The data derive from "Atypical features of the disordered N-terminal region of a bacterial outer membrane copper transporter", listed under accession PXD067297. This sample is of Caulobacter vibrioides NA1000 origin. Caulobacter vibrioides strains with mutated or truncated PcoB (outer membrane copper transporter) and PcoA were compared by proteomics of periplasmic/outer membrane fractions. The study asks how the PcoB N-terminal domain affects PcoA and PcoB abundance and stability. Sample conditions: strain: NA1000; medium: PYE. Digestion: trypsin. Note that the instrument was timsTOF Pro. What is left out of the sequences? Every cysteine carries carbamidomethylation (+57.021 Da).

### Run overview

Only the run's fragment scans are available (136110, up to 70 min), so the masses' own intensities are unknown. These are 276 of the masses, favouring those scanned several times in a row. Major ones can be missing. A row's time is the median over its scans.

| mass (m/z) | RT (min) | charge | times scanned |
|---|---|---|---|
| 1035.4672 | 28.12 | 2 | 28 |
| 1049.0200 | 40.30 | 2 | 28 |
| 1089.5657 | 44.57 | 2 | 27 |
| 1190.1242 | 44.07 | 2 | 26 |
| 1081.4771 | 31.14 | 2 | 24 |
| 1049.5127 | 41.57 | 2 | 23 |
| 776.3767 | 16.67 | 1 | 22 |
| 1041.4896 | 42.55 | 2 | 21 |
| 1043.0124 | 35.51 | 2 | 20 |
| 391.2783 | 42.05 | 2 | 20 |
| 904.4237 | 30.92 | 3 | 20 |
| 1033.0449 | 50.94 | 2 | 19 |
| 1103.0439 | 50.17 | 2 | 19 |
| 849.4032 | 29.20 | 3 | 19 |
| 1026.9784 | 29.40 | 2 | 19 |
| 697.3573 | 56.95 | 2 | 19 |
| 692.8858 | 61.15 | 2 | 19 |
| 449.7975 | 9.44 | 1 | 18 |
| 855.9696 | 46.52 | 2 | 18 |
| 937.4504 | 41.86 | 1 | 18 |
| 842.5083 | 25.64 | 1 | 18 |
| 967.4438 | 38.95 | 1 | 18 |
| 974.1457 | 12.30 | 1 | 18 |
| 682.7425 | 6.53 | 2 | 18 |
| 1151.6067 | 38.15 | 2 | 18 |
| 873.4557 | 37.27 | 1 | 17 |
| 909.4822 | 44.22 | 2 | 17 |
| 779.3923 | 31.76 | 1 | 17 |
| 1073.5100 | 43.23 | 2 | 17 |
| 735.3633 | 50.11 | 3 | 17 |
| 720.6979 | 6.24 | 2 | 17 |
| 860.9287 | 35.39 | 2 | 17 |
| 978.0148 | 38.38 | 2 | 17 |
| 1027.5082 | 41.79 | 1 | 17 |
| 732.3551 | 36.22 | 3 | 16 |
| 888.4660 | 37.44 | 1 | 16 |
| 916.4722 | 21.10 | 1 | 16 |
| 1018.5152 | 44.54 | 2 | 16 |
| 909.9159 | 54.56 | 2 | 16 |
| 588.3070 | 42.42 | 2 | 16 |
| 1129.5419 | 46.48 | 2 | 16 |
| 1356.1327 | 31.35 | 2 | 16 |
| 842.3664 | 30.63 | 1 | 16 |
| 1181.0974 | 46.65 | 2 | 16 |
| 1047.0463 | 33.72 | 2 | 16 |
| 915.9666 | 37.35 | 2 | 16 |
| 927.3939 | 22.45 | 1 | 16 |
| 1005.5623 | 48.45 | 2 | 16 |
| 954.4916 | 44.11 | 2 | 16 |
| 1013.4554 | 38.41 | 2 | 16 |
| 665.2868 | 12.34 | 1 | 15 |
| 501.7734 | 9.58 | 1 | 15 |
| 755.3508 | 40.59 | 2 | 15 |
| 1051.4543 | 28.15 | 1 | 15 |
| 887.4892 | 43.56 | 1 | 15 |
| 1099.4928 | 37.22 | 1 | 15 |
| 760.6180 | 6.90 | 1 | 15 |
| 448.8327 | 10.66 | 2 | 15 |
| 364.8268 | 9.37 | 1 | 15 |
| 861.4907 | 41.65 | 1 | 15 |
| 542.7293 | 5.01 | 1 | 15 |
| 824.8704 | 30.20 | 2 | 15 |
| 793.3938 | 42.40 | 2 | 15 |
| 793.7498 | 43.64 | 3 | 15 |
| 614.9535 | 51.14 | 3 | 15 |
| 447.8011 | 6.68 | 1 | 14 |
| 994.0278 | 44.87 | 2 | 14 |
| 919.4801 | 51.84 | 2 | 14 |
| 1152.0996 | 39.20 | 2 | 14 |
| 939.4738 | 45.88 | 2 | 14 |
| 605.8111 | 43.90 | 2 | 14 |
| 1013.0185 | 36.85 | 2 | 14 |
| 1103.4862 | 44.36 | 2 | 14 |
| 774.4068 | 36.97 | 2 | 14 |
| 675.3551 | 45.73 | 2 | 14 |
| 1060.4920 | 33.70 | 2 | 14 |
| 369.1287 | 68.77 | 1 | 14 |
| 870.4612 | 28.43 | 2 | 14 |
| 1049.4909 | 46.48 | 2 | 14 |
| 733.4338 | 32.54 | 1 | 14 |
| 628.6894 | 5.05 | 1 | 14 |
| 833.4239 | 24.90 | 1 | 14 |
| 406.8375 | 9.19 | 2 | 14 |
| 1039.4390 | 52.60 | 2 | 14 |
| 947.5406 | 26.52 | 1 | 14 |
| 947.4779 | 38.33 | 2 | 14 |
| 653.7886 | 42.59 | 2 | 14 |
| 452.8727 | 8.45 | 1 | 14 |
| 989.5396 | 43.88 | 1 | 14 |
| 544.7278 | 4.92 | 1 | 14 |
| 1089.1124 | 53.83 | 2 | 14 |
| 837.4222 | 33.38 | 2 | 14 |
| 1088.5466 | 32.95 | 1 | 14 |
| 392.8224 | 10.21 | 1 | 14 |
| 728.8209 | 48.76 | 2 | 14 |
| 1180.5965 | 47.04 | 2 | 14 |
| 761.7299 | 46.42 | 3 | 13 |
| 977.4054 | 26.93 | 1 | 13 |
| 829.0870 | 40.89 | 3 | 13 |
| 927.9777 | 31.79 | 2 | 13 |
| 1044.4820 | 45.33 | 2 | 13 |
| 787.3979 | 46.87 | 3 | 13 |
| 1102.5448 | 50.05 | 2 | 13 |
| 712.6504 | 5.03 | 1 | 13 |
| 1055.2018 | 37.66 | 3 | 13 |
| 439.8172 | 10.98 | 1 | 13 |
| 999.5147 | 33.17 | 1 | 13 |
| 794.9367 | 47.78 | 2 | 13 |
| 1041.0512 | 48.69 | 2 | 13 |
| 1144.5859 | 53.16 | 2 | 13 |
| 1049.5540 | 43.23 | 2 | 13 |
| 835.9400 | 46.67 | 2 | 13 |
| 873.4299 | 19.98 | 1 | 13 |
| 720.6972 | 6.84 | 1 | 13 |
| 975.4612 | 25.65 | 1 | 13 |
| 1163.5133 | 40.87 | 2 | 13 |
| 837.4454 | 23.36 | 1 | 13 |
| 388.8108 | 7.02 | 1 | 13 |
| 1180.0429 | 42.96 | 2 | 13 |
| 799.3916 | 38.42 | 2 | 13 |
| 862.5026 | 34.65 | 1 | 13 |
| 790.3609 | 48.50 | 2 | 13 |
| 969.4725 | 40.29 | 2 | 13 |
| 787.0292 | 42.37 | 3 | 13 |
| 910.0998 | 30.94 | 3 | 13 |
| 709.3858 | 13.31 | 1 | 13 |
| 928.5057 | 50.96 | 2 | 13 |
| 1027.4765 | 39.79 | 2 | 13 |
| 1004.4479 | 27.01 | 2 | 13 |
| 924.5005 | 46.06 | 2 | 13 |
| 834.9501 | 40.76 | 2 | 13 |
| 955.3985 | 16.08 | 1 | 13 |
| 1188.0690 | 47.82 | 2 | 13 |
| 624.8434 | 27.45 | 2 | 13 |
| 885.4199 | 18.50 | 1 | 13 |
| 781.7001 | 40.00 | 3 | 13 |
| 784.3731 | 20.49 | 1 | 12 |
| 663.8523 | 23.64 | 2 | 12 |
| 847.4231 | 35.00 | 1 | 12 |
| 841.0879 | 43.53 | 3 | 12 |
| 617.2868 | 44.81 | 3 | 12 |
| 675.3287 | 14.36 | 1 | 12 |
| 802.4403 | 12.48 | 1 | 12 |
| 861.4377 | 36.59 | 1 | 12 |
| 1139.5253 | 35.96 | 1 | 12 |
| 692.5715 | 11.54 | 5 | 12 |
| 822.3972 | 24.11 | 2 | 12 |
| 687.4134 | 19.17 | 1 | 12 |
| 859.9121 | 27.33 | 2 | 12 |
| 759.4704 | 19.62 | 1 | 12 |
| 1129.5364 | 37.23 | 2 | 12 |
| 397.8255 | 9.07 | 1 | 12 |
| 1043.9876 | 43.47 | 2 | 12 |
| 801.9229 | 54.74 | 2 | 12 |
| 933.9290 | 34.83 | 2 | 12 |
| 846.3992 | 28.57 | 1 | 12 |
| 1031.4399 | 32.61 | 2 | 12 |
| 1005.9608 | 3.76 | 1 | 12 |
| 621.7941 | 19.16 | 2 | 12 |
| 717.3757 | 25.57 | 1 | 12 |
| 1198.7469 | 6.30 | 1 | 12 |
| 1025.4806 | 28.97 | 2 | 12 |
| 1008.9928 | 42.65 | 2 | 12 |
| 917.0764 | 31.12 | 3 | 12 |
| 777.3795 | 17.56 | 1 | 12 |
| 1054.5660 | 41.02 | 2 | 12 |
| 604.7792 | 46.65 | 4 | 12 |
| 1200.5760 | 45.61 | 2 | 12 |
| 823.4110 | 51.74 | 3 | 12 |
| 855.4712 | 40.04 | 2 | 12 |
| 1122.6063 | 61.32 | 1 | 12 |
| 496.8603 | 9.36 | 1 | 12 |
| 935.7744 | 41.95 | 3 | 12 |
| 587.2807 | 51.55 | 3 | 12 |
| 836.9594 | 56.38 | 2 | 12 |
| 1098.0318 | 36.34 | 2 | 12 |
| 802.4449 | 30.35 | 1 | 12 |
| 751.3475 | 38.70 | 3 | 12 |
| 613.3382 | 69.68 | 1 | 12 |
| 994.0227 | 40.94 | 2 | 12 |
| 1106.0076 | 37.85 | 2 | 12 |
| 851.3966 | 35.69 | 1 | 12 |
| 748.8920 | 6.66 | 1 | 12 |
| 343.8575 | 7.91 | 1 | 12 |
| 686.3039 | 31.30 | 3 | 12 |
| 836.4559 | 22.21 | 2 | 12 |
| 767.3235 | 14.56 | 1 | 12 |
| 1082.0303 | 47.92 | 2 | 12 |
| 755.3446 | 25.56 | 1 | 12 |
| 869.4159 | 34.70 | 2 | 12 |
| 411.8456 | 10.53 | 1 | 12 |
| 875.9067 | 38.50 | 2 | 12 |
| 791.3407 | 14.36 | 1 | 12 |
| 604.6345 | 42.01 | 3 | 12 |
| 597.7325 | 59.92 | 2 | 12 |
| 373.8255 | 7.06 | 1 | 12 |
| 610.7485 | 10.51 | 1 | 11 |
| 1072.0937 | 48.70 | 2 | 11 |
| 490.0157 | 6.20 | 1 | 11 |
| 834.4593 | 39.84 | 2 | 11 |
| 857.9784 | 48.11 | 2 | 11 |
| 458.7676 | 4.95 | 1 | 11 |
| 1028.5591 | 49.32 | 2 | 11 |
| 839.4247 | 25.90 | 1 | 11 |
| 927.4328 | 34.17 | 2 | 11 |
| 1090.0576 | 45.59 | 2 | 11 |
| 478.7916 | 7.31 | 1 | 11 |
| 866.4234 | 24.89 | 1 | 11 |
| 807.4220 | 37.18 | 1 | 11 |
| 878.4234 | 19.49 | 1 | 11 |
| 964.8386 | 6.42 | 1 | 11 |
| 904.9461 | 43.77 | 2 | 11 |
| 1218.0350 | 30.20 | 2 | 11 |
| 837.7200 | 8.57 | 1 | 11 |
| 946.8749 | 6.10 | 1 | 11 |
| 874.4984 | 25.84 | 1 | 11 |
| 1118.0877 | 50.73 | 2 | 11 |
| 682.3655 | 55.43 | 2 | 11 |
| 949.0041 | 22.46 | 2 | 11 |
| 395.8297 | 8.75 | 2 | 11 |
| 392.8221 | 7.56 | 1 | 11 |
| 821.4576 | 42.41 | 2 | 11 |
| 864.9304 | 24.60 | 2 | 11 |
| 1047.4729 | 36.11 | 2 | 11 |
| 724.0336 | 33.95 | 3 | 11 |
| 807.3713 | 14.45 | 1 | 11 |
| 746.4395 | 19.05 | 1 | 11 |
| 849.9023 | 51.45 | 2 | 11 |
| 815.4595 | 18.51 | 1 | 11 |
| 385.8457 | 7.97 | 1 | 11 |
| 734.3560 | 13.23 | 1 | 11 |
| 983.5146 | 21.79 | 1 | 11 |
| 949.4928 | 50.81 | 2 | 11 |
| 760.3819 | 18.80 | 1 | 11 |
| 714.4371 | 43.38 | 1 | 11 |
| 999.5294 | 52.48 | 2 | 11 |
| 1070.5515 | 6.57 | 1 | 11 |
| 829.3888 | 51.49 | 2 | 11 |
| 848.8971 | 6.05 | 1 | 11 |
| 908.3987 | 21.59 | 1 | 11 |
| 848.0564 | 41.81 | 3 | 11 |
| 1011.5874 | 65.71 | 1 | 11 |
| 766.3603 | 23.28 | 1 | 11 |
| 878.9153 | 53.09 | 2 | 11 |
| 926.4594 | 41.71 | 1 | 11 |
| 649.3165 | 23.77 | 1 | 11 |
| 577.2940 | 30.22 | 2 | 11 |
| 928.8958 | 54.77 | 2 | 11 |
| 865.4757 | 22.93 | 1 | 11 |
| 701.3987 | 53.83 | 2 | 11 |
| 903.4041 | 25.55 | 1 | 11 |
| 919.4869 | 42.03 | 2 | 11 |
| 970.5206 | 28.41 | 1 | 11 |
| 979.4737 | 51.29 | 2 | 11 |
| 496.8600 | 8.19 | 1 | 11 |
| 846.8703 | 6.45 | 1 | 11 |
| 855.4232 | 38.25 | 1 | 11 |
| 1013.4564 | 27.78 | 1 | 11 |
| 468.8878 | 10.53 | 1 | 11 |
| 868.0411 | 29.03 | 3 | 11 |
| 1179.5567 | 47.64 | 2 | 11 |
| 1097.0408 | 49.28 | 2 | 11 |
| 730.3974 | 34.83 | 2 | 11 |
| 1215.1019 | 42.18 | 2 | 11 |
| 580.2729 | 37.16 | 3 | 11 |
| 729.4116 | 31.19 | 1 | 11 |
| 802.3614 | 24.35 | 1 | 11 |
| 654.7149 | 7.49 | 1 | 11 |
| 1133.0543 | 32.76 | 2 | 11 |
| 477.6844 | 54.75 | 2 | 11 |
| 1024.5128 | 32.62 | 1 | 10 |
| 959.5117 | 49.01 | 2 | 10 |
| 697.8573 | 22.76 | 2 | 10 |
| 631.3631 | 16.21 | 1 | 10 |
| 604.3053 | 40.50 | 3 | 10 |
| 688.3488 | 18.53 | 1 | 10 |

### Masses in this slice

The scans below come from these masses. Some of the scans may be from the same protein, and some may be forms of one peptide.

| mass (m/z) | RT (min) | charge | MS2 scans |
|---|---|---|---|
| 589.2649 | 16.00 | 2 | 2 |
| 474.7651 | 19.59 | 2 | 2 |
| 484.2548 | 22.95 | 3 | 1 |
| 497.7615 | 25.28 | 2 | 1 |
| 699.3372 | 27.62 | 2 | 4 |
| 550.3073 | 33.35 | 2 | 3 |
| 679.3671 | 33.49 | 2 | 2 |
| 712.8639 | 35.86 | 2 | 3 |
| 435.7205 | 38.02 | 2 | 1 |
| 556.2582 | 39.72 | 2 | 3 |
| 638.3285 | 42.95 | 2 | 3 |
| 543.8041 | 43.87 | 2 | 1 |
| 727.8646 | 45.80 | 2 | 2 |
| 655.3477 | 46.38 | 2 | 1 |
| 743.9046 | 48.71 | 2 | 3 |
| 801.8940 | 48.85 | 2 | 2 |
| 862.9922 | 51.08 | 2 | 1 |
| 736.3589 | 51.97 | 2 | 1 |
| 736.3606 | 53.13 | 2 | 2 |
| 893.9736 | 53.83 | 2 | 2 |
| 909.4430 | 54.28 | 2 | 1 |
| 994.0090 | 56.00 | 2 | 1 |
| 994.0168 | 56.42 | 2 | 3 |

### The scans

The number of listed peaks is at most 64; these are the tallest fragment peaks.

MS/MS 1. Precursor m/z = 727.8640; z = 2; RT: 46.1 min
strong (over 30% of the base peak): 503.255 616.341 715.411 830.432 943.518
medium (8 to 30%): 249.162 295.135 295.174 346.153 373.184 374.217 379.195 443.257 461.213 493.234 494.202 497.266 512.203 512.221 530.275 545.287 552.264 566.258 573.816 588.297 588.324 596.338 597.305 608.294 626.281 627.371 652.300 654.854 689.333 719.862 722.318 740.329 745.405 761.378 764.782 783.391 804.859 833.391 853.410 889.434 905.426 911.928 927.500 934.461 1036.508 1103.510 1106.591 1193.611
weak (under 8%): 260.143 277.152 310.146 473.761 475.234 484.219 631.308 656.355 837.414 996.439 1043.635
Assignments: 374.22 is y3 +AQR, 503.26 is y4 +E, 616.34 is y5 +I, 715.41 is y6 +V, 830.43 is y7 +D, 943.52 is y8 +L, 1106.59 is y9 +Y, 1193.61 is y10 +S, 597.31 is y10²⁺, 512.22 is b5, 740.33 is b7 +LD, 545.29 is y9-NH3²⁺, 588.30 is y10-H2O²⁺, 494.20 is b5-H2O, 722.32 is b7-H2O, 934.46 is b9-H2O, 484.22 is a5
First choice: GGFSYLDVIEAQR, 99%
Protein: Cobalt-zinc-cadmium resistance protein czcC (CCNA_02471, A0A0H3CAK6)

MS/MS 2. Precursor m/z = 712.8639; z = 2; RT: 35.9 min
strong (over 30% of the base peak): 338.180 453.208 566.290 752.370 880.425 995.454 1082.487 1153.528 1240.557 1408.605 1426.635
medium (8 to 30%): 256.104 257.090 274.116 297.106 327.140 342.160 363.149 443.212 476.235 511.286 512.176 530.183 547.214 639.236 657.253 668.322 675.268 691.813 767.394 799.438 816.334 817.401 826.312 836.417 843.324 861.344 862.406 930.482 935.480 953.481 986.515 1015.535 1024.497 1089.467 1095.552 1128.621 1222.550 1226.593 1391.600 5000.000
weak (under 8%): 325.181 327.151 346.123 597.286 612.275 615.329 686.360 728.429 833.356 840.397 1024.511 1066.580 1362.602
Assignments: 297.11 is y2 +YD, 1024.51 is y9, 1095.55 is y10 +A, 1226.59 is y11 +M, 1015.54 is b10, 1128.62 is b11 +I
First choice: VVMAGKPFGQIYD, 85%
Protein: HAD superfamily sugar phosphatase (CCNA_00742, A0A0H3C7P2)

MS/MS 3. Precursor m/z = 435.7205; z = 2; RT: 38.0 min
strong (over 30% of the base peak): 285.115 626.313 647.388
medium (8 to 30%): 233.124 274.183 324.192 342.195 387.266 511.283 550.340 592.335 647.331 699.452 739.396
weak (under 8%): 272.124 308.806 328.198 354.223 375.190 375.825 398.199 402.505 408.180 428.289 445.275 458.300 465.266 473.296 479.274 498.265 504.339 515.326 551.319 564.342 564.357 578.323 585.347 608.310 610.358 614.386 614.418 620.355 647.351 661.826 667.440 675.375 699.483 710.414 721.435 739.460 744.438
Assignments: 285.12 is y2 +HE, 398.20 is y3 +L, 511.28 is y4 +L, 626.31 is y5 +D, 739.40 is y6 +L, 608.31 is y5-H2O
First choice: MLDLLHE, 99%
Protein: Cobalt-zinc-cadmium resistance protein czcC (CCNA_02471, A0A0H3CAK6)

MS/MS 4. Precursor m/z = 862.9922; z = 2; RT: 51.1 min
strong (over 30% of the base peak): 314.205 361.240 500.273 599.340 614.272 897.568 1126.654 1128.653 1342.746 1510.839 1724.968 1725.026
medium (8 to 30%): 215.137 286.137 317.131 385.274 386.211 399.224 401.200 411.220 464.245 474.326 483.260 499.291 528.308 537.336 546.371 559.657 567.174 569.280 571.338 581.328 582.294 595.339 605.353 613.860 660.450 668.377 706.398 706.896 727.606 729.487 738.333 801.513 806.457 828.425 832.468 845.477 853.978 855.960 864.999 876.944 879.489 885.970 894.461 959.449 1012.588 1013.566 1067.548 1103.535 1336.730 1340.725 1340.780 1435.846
Assignments: 361.24 is y3 +ITK, 474.33 is y4 +L, 729.49 is y7 +ALA, 897.57 is y9 +PA, 1012.59 is y10 +D, 1126.65 is y11 +N, 1340.73 is y13 +DV, 706.40 is y14²⁺ +A, 1510.84 is y15 +V, 215.14 is b2 +TL, 314.21 is b3 +V, 500.27 is b5 +AD, 599.34 is b6 +V, 828.43 is b8 +ND, 1067.55 is b11 +PAA, 581.33 is b6-H2O, 853.98 is parent-H2O²⁺, 1724.97 is parent, 286.14 is int(VAD), 399.22 is int(LVAD), 537.34 is int(PAALAL), 706.90 is y14²⁺ isotope
First choice: TLVADVNDPAALALITK, 99%
Protein: N-acyl-L-amino acid amidohydrolase (CCNA_03347, A0A0H3CEN1)

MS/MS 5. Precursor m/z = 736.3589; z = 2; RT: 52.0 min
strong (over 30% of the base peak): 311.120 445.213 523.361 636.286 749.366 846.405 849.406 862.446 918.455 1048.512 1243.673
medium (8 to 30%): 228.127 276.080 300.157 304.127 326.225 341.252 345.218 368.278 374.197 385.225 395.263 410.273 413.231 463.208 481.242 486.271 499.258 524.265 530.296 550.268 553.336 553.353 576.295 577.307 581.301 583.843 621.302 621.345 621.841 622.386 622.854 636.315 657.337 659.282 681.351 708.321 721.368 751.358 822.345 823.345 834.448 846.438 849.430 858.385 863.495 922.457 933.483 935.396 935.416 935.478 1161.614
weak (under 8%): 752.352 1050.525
Assignments: 311.12 is y2 +YE, 922.46 is y9, 550.27 is b4, 621.30 is b5 +A, 749.37 is b7 +GA, 862.45 is b8 +L, 933.48 is b9 +A, 1048.51 is b10 +D, 1161.61 is b11 +L, 721.37 is a7, 834.45 is a8, 300.16 is int(LAD)
First choice: LIYCAGALADLYE, 99%
Protein: HAD superfamily sugar phosphatase (CCNA_00742, A0A0H3C7P2)

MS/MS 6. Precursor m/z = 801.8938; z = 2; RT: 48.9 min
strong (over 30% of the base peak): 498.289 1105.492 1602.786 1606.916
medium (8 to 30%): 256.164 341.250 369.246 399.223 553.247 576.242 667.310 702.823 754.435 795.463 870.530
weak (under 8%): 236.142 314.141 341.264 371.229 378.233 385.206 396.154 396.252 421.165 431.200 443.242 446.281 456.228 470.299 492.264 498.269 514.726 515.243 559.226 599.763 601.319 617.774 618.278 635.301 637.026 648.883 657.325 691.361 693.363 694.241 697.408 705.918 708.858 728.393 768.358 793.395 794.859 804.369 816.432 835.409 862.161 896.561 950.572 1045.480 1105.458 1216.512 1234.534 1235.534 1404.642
Assignments: 576.24 is y5, 1105.49 is y10, 553.25 is y10²⁺, 1234.53 is y11 +E, 617.77 is y11²⁺, 1404.64 is y13 +GL, 702.82 is y13²⁺, 256.16 is b3 +VVG, 369.25 is b4 +L, 498.29 is b5 +E, 421.17 is y4-H2O, 804.37 is y7-H2O, 1216.51 is y11-H2O, 470.30 is a5, 793.40 is parent-NH3²⁺, 1602.79 is parent, 399.22 is int(VGLE), 618.28 is y11²⁺ isotope, 1235.53 is y11 isotope
First choice: VVGLEPGEFVHTFGD, 75%
Protein: Thymidylate synthase (thyA, Q9A6H0), if the peptide is right

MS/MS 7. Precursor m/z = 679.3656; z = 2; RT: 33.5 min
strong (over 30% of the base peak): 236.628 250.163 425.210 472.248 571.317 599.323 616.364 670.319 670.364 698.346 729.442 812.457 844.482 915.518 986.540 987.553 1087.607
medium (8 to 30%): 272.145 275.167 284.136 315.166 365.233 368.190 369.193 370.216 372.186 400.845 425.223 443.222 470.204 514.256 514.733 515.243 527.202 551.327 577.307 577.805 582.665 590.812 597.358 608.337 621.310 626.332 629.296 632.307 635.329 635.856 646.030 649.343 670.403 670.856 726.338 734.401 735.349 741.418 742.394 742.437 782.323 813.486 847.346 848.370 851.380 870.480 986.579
Assignments: 275.17 is y3 +GAK, 616.36 is y6 +DLI, 729.44 is y7 +L, 365.23 is y7²⁺, 844.48 is y8 +D, 915.52 is y9 +A, 986.54 is y10 +A, 1087.61 is y11 +T, 608.34 is y12²⁺ +Q, 372.19 is b4, 443.22 is b5 +A, 514.26 is b6 +A, 629.30 is b7 +D, 599.32 is y12-H2O²⁺, 635.33 is y13-NH3²⁺, 425.21 is b5-H2O, 670.36 is parent-H2O²⁺, 670.86 is parent-NH3²⁺
First choice: AAQTAADLDLIGAK, 99%
Protein: Cobalt-zinc-cadmium resistance protein czcC (CCNA_02471, A0A0H3CAK6)

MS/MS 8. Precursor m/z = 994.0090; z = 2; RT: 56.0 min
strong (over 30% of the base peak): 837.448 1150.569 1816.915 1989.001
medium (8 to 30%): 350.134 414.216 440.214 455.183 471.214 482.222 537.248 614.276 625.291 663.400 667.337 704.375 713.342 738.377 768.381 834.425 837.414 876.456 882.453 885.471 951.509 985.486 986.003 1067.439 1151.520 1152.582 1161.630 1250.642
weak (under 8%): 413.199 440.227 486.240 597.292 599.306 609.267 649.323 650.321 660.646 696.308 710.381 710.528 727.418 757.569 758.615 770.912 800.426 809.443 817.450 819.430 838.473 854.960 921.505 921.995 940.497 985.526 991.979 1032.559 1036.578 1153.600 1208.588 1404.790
Assignments: 768.38 is y7, 1150.57 is y11, 1816.92 is y18, 440.21 is b5, 625.29 is b7 +GQ, 738.38 is b8 +L, 837.45 is b9 +V, 770.91 is b16²⁺, 819.43 is b9-H2O, 876.46 is b18-NH3²⁺, 710.38 is a8, 985.49 is parent-NH3²⁺
First choice: AVGPDGQLVPDAVHALLDAE, 90%
Protein: HAD superfamily sugar phosphatase (CCNA_00742, A0A0H3C7P2)

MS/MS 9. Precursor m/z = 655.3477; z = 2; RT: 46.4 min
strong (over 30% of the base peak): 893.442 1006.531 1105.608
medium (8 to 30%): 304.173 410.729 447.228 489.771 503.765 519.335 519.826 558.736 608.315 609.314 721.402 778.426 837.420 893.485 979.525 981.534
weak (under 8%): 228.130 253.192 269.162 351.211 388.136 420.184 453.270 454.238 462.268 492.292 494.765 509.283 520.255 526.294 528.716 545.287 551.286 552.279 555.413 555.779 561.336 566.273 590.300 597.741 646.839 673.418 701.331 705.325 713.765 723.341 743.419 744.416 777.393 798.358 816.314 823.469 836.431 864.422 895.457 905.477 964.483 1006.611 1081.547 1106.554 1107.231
Assignments: 608.32 is b7, 721.40 is b8 +I, 778.43 is b9 +G, 893.44 is b10 +D, 447.23 is b10²⁺, 1006.53 is b11 +L, 503.77 is b11²⁺, 1105.61 is b12 +V, 590.30 is b7-H2O, 494.77 is b11-H2O²⁺, 646.84 is parent-NH3²⁺
First choice: AVGATHAIGDLVW, 98%
Protein: HAD superfamily sugar phosphatase (CCNA_00742, A0A0H3C7P2)

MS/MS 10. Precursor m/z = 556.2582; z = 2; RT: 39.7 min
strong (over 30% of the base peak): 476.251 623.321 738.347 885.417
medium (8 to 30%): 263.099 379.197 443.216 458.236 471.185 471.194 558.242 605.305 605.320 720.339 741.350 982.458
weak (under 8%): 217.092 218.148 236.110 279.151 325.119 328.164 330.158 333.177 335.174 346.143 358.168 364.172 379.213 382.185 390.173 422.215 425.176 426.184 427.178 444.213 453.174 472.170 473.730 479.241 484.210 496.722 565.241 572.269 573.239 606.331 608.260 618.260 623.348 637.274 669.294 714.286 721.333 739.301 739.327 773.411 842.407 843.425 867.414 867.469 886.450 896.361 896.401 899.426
Assignments: 379.20 is y3 +TMK, 476.25 is y4 +P, 623.32 is y5 +F, 738.35 is y6 +D, 885.42 is y7 +F, 443.22 is y7²⁺, 982.46 is y8 +P, 458.24 is y4-H2O, 605.31 is y5-H2O, 720.34 is y6-H2O, 721.33 is y6-NH3, 867.41 is y7-H2O, 471.19 is b4-H2O, 618.26 is b5-H2O, 263.10 is int(FD)
First choice: EPFDFPTMK, 99%
Protein: Thymidylate synthase (thyA, Q9A6H0)

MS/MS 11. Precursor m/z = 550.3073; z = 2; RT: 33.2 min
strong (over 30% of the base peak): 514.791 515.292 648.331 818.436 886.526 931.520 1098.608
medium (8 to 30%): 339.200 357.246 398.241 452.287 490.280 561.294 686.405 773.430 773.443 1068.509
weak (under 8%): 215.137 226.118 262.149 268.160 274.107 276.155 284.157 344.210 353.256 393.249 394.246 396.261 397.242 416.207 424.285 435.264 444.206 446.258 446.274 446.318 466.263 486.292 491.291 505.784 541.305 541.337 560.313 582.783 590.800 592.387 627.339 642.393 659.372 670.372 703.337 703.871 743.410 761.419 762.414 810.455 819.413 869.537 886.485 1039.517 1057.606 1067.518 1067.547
Assignments: 262.15 is y2 +SR, 446.27 is y4 +AL, 561.29 is y5 +D, 648.33 is y6 +S, 761.42 is y7 +L, 818.44 is y8 +G, 931.52 is y9 +L, 466.26 is y9²⁺, 514.79 is y10²⁺ +P, 339.20 is b4, 452.29 is b5 +L, 743.41 is y7-H2O, 505.78 is y10-H2O²⁺, 541.31 is parent-H2O²⁺, 515.29 is y10²⁺ isotope
First choice: APLGLSDALSR, 99%
Protein: Cobalt-zinc-cadmium resistance protein czcC (CCNA_02471, A0A0H3CAK6)

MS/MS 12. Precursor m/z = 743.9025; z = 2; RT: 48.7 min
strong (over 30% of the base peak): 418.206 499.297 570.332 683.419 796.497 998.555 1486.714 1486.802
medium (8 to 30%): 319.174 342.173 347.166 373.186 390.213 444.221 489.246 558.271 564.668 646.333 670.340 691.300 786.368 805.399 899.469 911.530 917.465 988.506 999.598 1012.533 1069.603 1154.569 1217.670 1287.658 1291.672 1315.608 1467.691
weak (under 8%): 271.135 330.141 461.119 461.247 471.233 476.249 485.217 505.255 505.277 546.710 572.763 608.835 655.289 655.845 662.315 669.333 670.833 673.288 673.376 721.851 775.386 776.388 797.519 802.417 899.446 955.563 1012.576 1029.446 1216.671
Assignments: 499.30 is y4, 570.33 is y5 +A, 683.42 is y6 +L, 796.50 is y7 +I, 911.53 is y8 +D, 998.56 is y9 +S, 1069.60 is y10 +A, 1216.67 is y11 +F, 608.84 is y11²⁺, 271.14 is b4, 418.21 is b5 +F, 489.25 is b6 +A, 691.30 is b8 +SD, 917.47 is b10 +IL, 988.51 is b11 +A, 471.23 is b6-H2O, 558.27 is b7-H2O, 673.29 is b8-H2O, 786.37 is b9-H2O, 899.47 is b10-H2O, 390.21 is a5, 461.25 is a6, 1486.80 is parent
First choice: AAGAFASDILAPLNR, 99%
Protein: 3-methylmercaptopropionyl-CoA dehydrogenase (CCNA_03504, A0A0H3CCF5)

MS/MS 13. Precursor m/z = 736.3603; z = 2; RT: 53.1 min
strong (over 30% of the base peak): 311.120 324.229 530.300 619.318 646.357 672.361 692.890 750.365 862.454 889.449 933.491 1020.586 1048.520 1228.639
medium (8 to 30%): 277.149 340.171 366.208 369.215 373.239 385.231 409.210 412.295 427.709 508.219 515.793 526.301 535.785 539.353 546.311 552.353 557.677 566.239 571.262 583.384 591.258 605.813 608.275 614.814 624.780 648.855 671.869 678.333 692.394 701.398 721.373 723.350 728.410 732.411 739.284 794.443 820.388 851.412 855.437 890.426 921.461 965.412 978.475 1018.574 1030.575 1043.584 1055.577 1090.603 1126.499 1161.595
Same precursor as scan 5. The peaks in common include that scan's b8, b9, b10, b11 and y2.
Assignments: 311.12 is y2 +YE, 723.35 is y6, 851.41 is y8 +GA, 678.33 is b6, 862.45 is b8 +AL, 933.49 is b9 +A, 1048.52 is b10 +D, 1161.60 is b11 +L
First choice: LIYCAGALADLYE, 99%
Protein: HAD superfamily sugar phosphatase (CCNA_00742, A0A0H3C7P2)

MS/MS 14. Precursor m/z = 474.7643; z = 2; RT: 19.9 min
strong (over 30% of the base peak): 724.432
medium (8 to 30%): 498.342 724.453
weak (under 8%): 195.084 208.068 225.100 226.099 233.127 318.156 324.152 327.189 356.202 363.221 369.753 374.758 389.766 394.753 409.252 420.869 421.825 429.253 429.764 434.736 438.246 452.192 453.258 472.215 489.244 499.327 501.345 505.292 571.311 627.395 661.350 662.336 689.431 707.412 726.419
Assignments: no assignments
First choice: unknown

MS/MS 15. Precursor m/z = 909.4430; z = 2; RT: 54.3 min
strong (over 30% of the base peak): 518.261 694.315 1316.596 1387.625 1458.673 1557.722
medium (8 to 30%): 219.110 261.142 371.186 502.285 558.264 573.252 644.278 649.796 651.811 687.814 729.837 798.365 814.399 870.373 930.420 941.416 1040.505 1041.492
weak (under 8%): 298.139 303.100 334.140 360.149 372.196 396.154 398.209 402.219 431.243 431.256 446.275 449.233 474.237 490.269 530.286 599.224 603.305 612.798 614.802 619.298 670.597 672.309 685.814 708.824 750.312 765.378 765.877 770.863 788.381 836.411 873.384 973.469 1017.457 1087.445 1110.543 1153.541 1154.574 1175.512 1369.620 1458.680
Assignments: 261.14 is y2 +LE, 431.26 is y4 +AV, 502.29 is y5 +A, 371.19 is b4, 518.26 is b5 +F, 930.42 is b9, 1316.60 is b13, 1387.63 is b14 +A, 1458.67 is b15 +A, 1557.72 is b16 +V, 1369.62 is b14-H2O, 219.11 is int(AF), 298.14 is int(PEA), 334.14 is int(DAF), 599.22 is int(PEADAD)
First choice: LADAFPEADADTVAAVLE, 90%
Protein: 3-methylmercaptopropionyl-CoA dehydrogenase (CCNA_03504, A0A0H3CCF5)

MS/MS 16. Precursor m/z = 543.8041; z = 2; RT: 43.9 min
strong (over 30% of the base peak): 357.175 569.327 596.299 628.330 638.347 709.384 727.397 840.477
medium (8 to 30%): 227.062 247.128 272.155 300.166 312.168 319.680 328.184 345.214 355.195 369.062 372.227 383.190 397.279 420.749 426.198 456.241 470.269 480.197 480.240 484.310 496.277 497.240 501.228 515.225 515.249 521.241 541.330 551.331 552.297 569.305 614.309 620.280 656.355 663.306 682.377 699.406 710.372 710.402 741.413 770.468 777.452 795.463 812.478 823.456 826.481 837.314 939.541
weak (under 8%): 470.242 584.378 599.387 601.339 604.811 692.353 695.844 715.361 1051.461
Assignments: 247.13 is y2 +VE, 328.18 is b3 +VID, 456.24 is b4 +Q, 569.33 is b5 +I, 656.36 is b6 +S, 727.40 is b7 +A, 840.48 is b8 +L, 939.54 is b9 +V, 741.41 is y7-H2O, 552.30 is b5-NH3, 638.35 is b6-H2O, 709.38 is b7-H2O, 710.37 is b7-NH3, 823.46 is b8-NH3, 541.33 is a5, 812.48 is a8, 357.18 is int(IDQ)
First choice: VIDQISALVE, 99%
Protein: Thymidylate synthase (thyA, Q9A6H0)

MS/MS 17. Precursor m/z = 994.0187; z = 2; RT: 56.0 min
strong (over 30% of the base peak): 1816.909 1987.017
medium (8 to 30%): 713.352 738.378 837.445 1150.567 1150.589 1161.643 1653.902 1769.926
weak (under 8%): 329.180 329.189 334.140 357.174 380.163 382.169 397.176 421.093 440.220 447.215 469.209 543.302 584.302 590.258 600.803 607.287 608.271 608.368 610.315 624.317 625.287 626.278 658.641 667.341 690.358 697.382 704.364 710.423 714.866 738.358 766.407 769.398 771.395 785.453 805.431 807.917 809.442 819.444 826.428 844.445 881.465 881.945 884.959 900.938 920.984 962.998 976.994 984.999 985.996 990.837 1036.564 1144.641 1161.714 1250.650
The same precursor as scan 8 and at about the same time. Shared peaks include scan 8's b5, b7, b8, b9, y11 and y18.
Assignments: 447.22 is y4, 1150.57 is y11, 1816.91 is y18, 440.22 is b5, 625.29 is b7 +GQ, 738.38 is b8 +L, 837.45 is b9 +V, 1653.90 is b17, 884.96 is b18²⁺ +D, 607.29 is b7-H2O, 608.27 is b7-NH3, 819.44 is b9-H2O, 985.00 is parent-H2O²⁺, 1987.02 is parent
First choice: AVGPDGQLVPDAVHALLDAE, 70%
Protein: HAD superfamily sugar phosphatase (CCNA_00742, A0A0H3C7P2), if the peptide is right

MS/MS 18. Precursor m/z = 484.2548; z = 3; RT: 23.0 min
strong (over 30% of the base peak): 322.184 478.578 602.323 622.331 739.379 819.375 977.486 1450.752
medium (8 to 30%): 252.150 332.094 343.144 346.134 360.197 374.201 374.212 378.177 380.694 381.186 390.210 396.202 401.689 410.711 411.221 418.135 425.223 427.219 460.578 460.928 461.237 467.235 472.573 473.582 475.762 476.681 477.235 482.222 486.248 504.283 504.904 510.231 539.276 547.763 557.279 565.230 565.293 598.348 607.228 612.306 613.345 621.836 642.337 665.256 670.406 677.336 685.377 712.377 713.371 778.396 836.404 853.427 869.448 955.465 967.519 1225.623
Assignments: 374.21 is y3 +QAR, 602.32 is y5 +LD, 739.38 is y6 +H, 853.43 is y7 +N, 427.22 is y7²⁺, 565.29 is y9²⁺ +YL, 621.84 is y10²⁺ +L, 460.58 is y11³⁺ +H, 322.18 is b3 +AHL, 712.38 is b6 +YLN, 425.22 is b7²⁺ +H, 539.28 is b9²⁺ +LD, 836.40 is y7-NH3, 1225.62 is y10-NH3, 467.24 is b4-H2O, 478.58 is parent-NH3³⁺, 1450.75 is parent, 504.28 is int(LYLN)
First choice: AHLYLNHLDQAR, 99%
Protein: Thymidylate synthase (thyA, Q9A6H0)

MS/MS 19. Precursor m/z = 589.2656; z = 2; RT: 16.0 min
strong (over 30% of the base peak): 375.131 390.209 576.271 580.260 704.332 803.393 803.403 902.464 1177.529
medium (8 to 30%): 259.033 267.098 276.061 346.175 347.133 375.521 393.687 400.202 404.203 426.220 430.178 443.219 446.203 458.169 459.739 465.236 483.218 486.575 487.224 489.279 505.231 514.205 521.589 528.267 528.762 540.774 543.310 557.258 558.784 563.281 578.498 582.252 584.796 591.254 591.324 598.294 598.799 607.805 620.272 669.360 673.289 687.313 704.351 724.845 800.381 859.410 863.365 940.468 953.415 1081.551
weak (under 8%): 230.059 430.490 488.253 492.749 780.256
Assignments: 390.21 is y4, 505.23 is y5 +D, 576.27 is y6 +A, 704.33 is y7 +Q, 803.40 is y8 +V, 902.46 is y9 +V, 276.06 is b2 +CD, 375.13 is b3 +V, 673.29 is b6 +VQA, 487.22 is y5-H2O, 687.31 is y7-NH3, 393.69 is y8-NH3²⁺, 443.22 is y9-NH3²⁺, 347.13 is a3, 580.26 is parent-H2O²⁺
First choice: CDVVQADGGTR, 99%
Protein: Ribonuclease PH (rph, B8GXP2)

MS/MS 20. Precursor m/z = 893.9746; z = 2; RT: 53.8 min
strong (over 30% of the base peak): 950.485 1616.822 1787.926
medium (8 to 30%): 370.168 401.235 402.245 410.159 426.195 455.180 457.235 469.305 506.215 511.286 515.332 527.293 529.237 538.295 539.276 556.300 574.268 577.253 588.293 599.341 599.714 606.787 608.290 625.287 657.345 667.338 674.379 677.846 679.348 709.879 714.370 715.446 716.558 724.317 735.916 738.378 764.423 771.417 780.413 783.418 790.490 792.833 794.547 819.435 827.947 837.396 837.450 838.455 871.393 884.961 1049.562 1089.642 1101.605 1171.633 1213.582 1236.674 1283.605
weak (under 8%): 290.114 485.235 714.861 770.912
Compared with scan 8, the neutral mass is about 200.07 Da lighter. The peaks in common include that scan's b7, b8, b9 and b16²⁺. Shifted by that mass: that scan's y11 to 950.49 (y9 here), y18 to 1616.82 (y16 here).
Assignments: 950.49 is y9, 1049.56 is y10 +V, 674.38 is y13²⁺ +GQL, 780.41 is y15²⁺ +PD, 1616.82 is y16 +G, 625.29 is b7, 738.38 is b8 +L, 837.45 is b9 +V, 714.37 is b15²⁺, 770.91 is b16²⁺ +L, 819.44 is b9-H2O, 884.96 is parent-H2O²⁺
First choice: AVGPDGQLVPDAVHALLD, 85%
Protein: HAD superfamily sugar phosphatase (CCNA_00742, A0A0H3C7P2)

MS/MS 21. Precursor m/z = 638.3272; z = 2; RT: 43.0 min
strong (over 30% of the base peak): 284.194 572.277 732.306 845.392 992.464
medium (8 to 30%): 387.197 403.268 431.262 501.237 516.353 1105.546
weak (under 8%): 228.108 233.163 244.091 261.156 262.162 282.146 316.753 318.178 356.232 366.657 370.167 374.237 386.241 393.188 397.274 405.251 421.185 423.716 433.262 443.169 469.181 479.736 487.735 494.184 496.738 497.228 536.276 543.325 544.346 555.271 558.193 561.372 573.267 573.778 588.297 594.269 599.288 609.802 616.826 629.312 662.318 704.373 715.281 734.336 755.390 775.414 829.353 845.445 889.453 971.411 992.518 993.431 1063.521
Assignments: 387.20 is y3 +PDR, 501.24 is y4 +N, 572.28 is y5 +A, 732.31 is y6 +C, 366.66 is y6²⁺, 845.39 is y7 +I, 992.46 is y8 +F, 496.74 is y8²⁺, 1105.55 is y9 +L, 284.19 is b3 +GLL, 431.26 is b4 +F, 544.35 is b5 +I, 704.37 is b6 +C, 775.41 is b7 +A, 889.45 is b8 +N, 370.17 is y3-NH3, 715.28 is y6-NH3, 487.74 is y8-H2O²⁺, 403.27 is a4, 516.35 is a5, 629.31 is parent-H2O²⁺, 443.17 is int(CANP)
First choice: GLLFICANPDR, 99%
Protein: HAD superfamily sugar phosphatase (CCNA_00742, A0A0H3C7P2)

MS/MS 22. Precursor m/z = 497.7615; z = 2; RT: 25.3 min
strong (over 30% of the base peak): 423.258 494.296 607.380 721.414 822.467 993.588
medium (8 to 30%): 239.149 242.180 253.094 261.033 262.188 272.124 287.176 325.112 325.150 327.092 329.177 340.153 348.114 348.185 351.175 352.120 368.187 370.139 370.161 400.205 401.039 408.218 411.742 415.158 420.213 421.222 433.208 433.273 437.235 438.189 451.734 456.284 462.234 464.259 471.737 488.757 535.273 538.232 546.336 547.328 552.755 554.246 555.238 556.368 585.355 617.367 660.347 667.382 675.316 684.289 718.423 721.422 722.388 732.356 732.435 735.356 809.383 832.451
Assignments: 423.26 is y3 +YLK, 494.30 is y4 +A, 607.38 is y5 +I, 721.42 is y6 +N, 822.47 is y7 +T, 411.74 is y7²⁺, 370.14 is b4-H2O, 555.24 is b6-NH3, 488.76 is parent-H2O²⁺, 462.23 is int(NIAY)
First choice: GDTNIAYLK, 99%
Protein: Thymidylate synthase (thyA, Q9A6H0)

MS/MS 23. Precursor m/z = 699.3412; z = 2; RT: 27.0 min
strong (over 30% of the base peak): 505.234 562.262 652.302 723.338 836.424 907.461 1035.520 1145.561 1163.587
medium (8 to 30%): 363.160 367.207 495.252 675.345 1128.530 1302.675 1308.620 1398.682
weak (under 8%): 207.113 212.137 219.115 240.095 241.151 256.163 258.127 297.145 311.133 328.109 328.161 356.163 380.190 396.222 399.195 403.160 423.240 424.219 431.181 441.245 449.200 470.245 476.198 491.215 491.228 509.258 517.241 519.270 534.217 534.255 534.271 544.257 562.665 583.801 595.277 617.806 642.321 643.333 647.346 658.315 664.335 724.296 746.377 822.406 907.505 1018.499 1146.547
Assignments: 505.23 is y4, 652.30 is y5 +F, 723.34 is y6 +A, 836.42 is y7 +L, 907.46 is y8 +A, 1035.52 is y9 +Q, 1163.59 is y10 +Q, 363.16 is b3 +AYQ, 491.23 is b4 +Q, 562.26 is b5 +A, 675.35 is b6 +L, 746.38 is b7 +A, 1018.50 is y9-NH3, 509.26 is y9-H2O²⁺, 1145.56 is y10-H2O, 1146.55 is y10-NH3, 1308.62 is y11-H2O, 544.26 is b5-H2O, 658.32 is b6-NH3, 207.11 is a2, 647.35 is a6, 256.16 is int(ALA), 328.16 is int(QQA), 441.25 is int(QQAL)
First choice: AYQQALAFSQDR, 99%
Protein: 3-methylmercaptopropionyl-CoA dehydrogenase (CCNA_03504, A0A0H3CCF5)

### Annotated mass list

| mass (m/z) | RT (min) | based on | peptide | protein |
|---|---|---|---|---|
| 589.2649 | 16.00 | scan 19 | CDVVQADGGTR | rph |
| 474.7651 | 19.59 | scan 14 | not assigned | - |
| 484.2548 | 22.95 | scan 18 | AHLYLNHLDQAR | thyA |
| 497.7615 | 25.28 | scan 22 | GDTNIAYLK | thyA |
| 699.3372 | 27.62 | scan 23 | AYQQALAFSQDR | 3-methylmercaptopropionyl-CoA dehydrogenase (A0A0H3CCF5) |
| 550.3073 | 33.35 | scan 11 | APLGLSDALSR | Cobalt-zinc-cadmium resistance protein czcC (A0A0H3CAK6) |
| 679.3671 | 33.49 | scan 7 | AAQTAADLDLIGAK | Cobalt-zinc-cadmium resistance protein czcC (A0A0H3CAK6) |
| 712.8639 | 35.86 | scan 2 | VVMAGKPFGQIYD | HAD superfamily sugar phosphatase (A0A0H3C7P2) |
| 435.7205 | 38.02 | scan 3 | MLDLLHE | Cobalt-zinc-cadmium resistance protein czcC (A0A0H3CAK6) |
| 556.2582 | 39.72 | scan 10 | EPFDFPTMK | thyA |
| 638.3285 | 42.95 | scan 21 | GLLFICANPDR | HAD superfamily sugar phosphatase (A0A0H3C7P2) |
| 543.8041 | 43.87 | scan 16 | VIDQISALVE | thyA |
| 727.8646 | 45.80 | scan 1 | GGFSYLDVIEAQR | Cobalt-zinc-cadmium resistance protein czcC (A0A0H3CAK6) |
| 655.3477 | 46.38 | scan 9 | AVGATHAIGDLVW | HAD superfamily sugar phosphatase (A0A0H3C7P2) |
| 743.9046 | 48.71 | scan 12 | AAGAFASDILAPLNR | 3-methylmercaptopropionyl-CoA dehydrogenase (A0A0H3CCF5) |
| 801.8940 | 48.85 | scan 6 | VVGLEPGEFVHTFGD (uncertain) | thyA, if the peptide is right |
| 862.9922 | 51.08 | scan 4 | TLVADVNDPAALALITK | N-acyl-L-amino acid amidohydrolase (A0A0H3CEN1) |
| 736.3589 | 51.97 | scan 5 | LIYCAGALADLYE | HAD superfamily sugar phosphatase (A0A0H3C7P2) |
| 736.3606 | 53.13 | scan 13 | LIYCAGALADLYE | HAD superfamily sugar phosphatase (A0A0H3C7P2) |
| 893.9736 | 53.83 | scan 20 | AVGPDGQLVPDAVHALLD | HAD superfamily sugar phosphatase (A0A0H3C7P2) |
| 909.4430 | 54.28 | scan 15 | LADAFPEADADTVAAVLE | 3-methylmercaptopropionyl-CoA dehydrogenase (A0A0H3CCF5) |
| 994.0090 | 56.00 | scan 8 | AVGPDGQLVPDAVHALLDAE | HAD superfamily sugar phosphatase (A0A0H3C7P2) |
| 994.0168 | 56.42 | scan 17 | AVGPDGQLVPDAVHALLDAE (uncertain) | HAD superfamily sugar phosphatase (A0A0H3C7P2), if the peptide is right |

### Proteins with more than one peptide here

- Scans 1, 3, 7 and 11: 4 peptides of Cobalt-zinc-cadmium resistance protein czcC (CCNA_02471, A0A0H3CAK6). These scans cover residues 30-40, 130-136, 309-322 and 368-380 of its 421 residues.
- Scans 2, 5, 8, 9, 13, 20 and 21: 6 peptides of HAD superfamily sugar phosphatase (CCNA_00742, A0A0H3C7P2). These scans cover residues 154-164, 172-184, 190-202 and 254-286 of its 286 residues. Scan 17 may belong here too.
- Scans 10, 16, 18 and 22: 4 peptides of Thymidylate synthase (thyA, Q9A6H0). These scans cover residues 81-89, 124-133, 222-233 and 239-247 of its 279 residues. Scan 6 may belong here too.
- Scans 12, 15 and 23: 3 peptides of 3-methylmercaptopropionyl-CoA dehydrogenase (CCNA_03504, A0A0H3CCF5). These scans cover residues 41-73 and 324-335 of its 603 residues.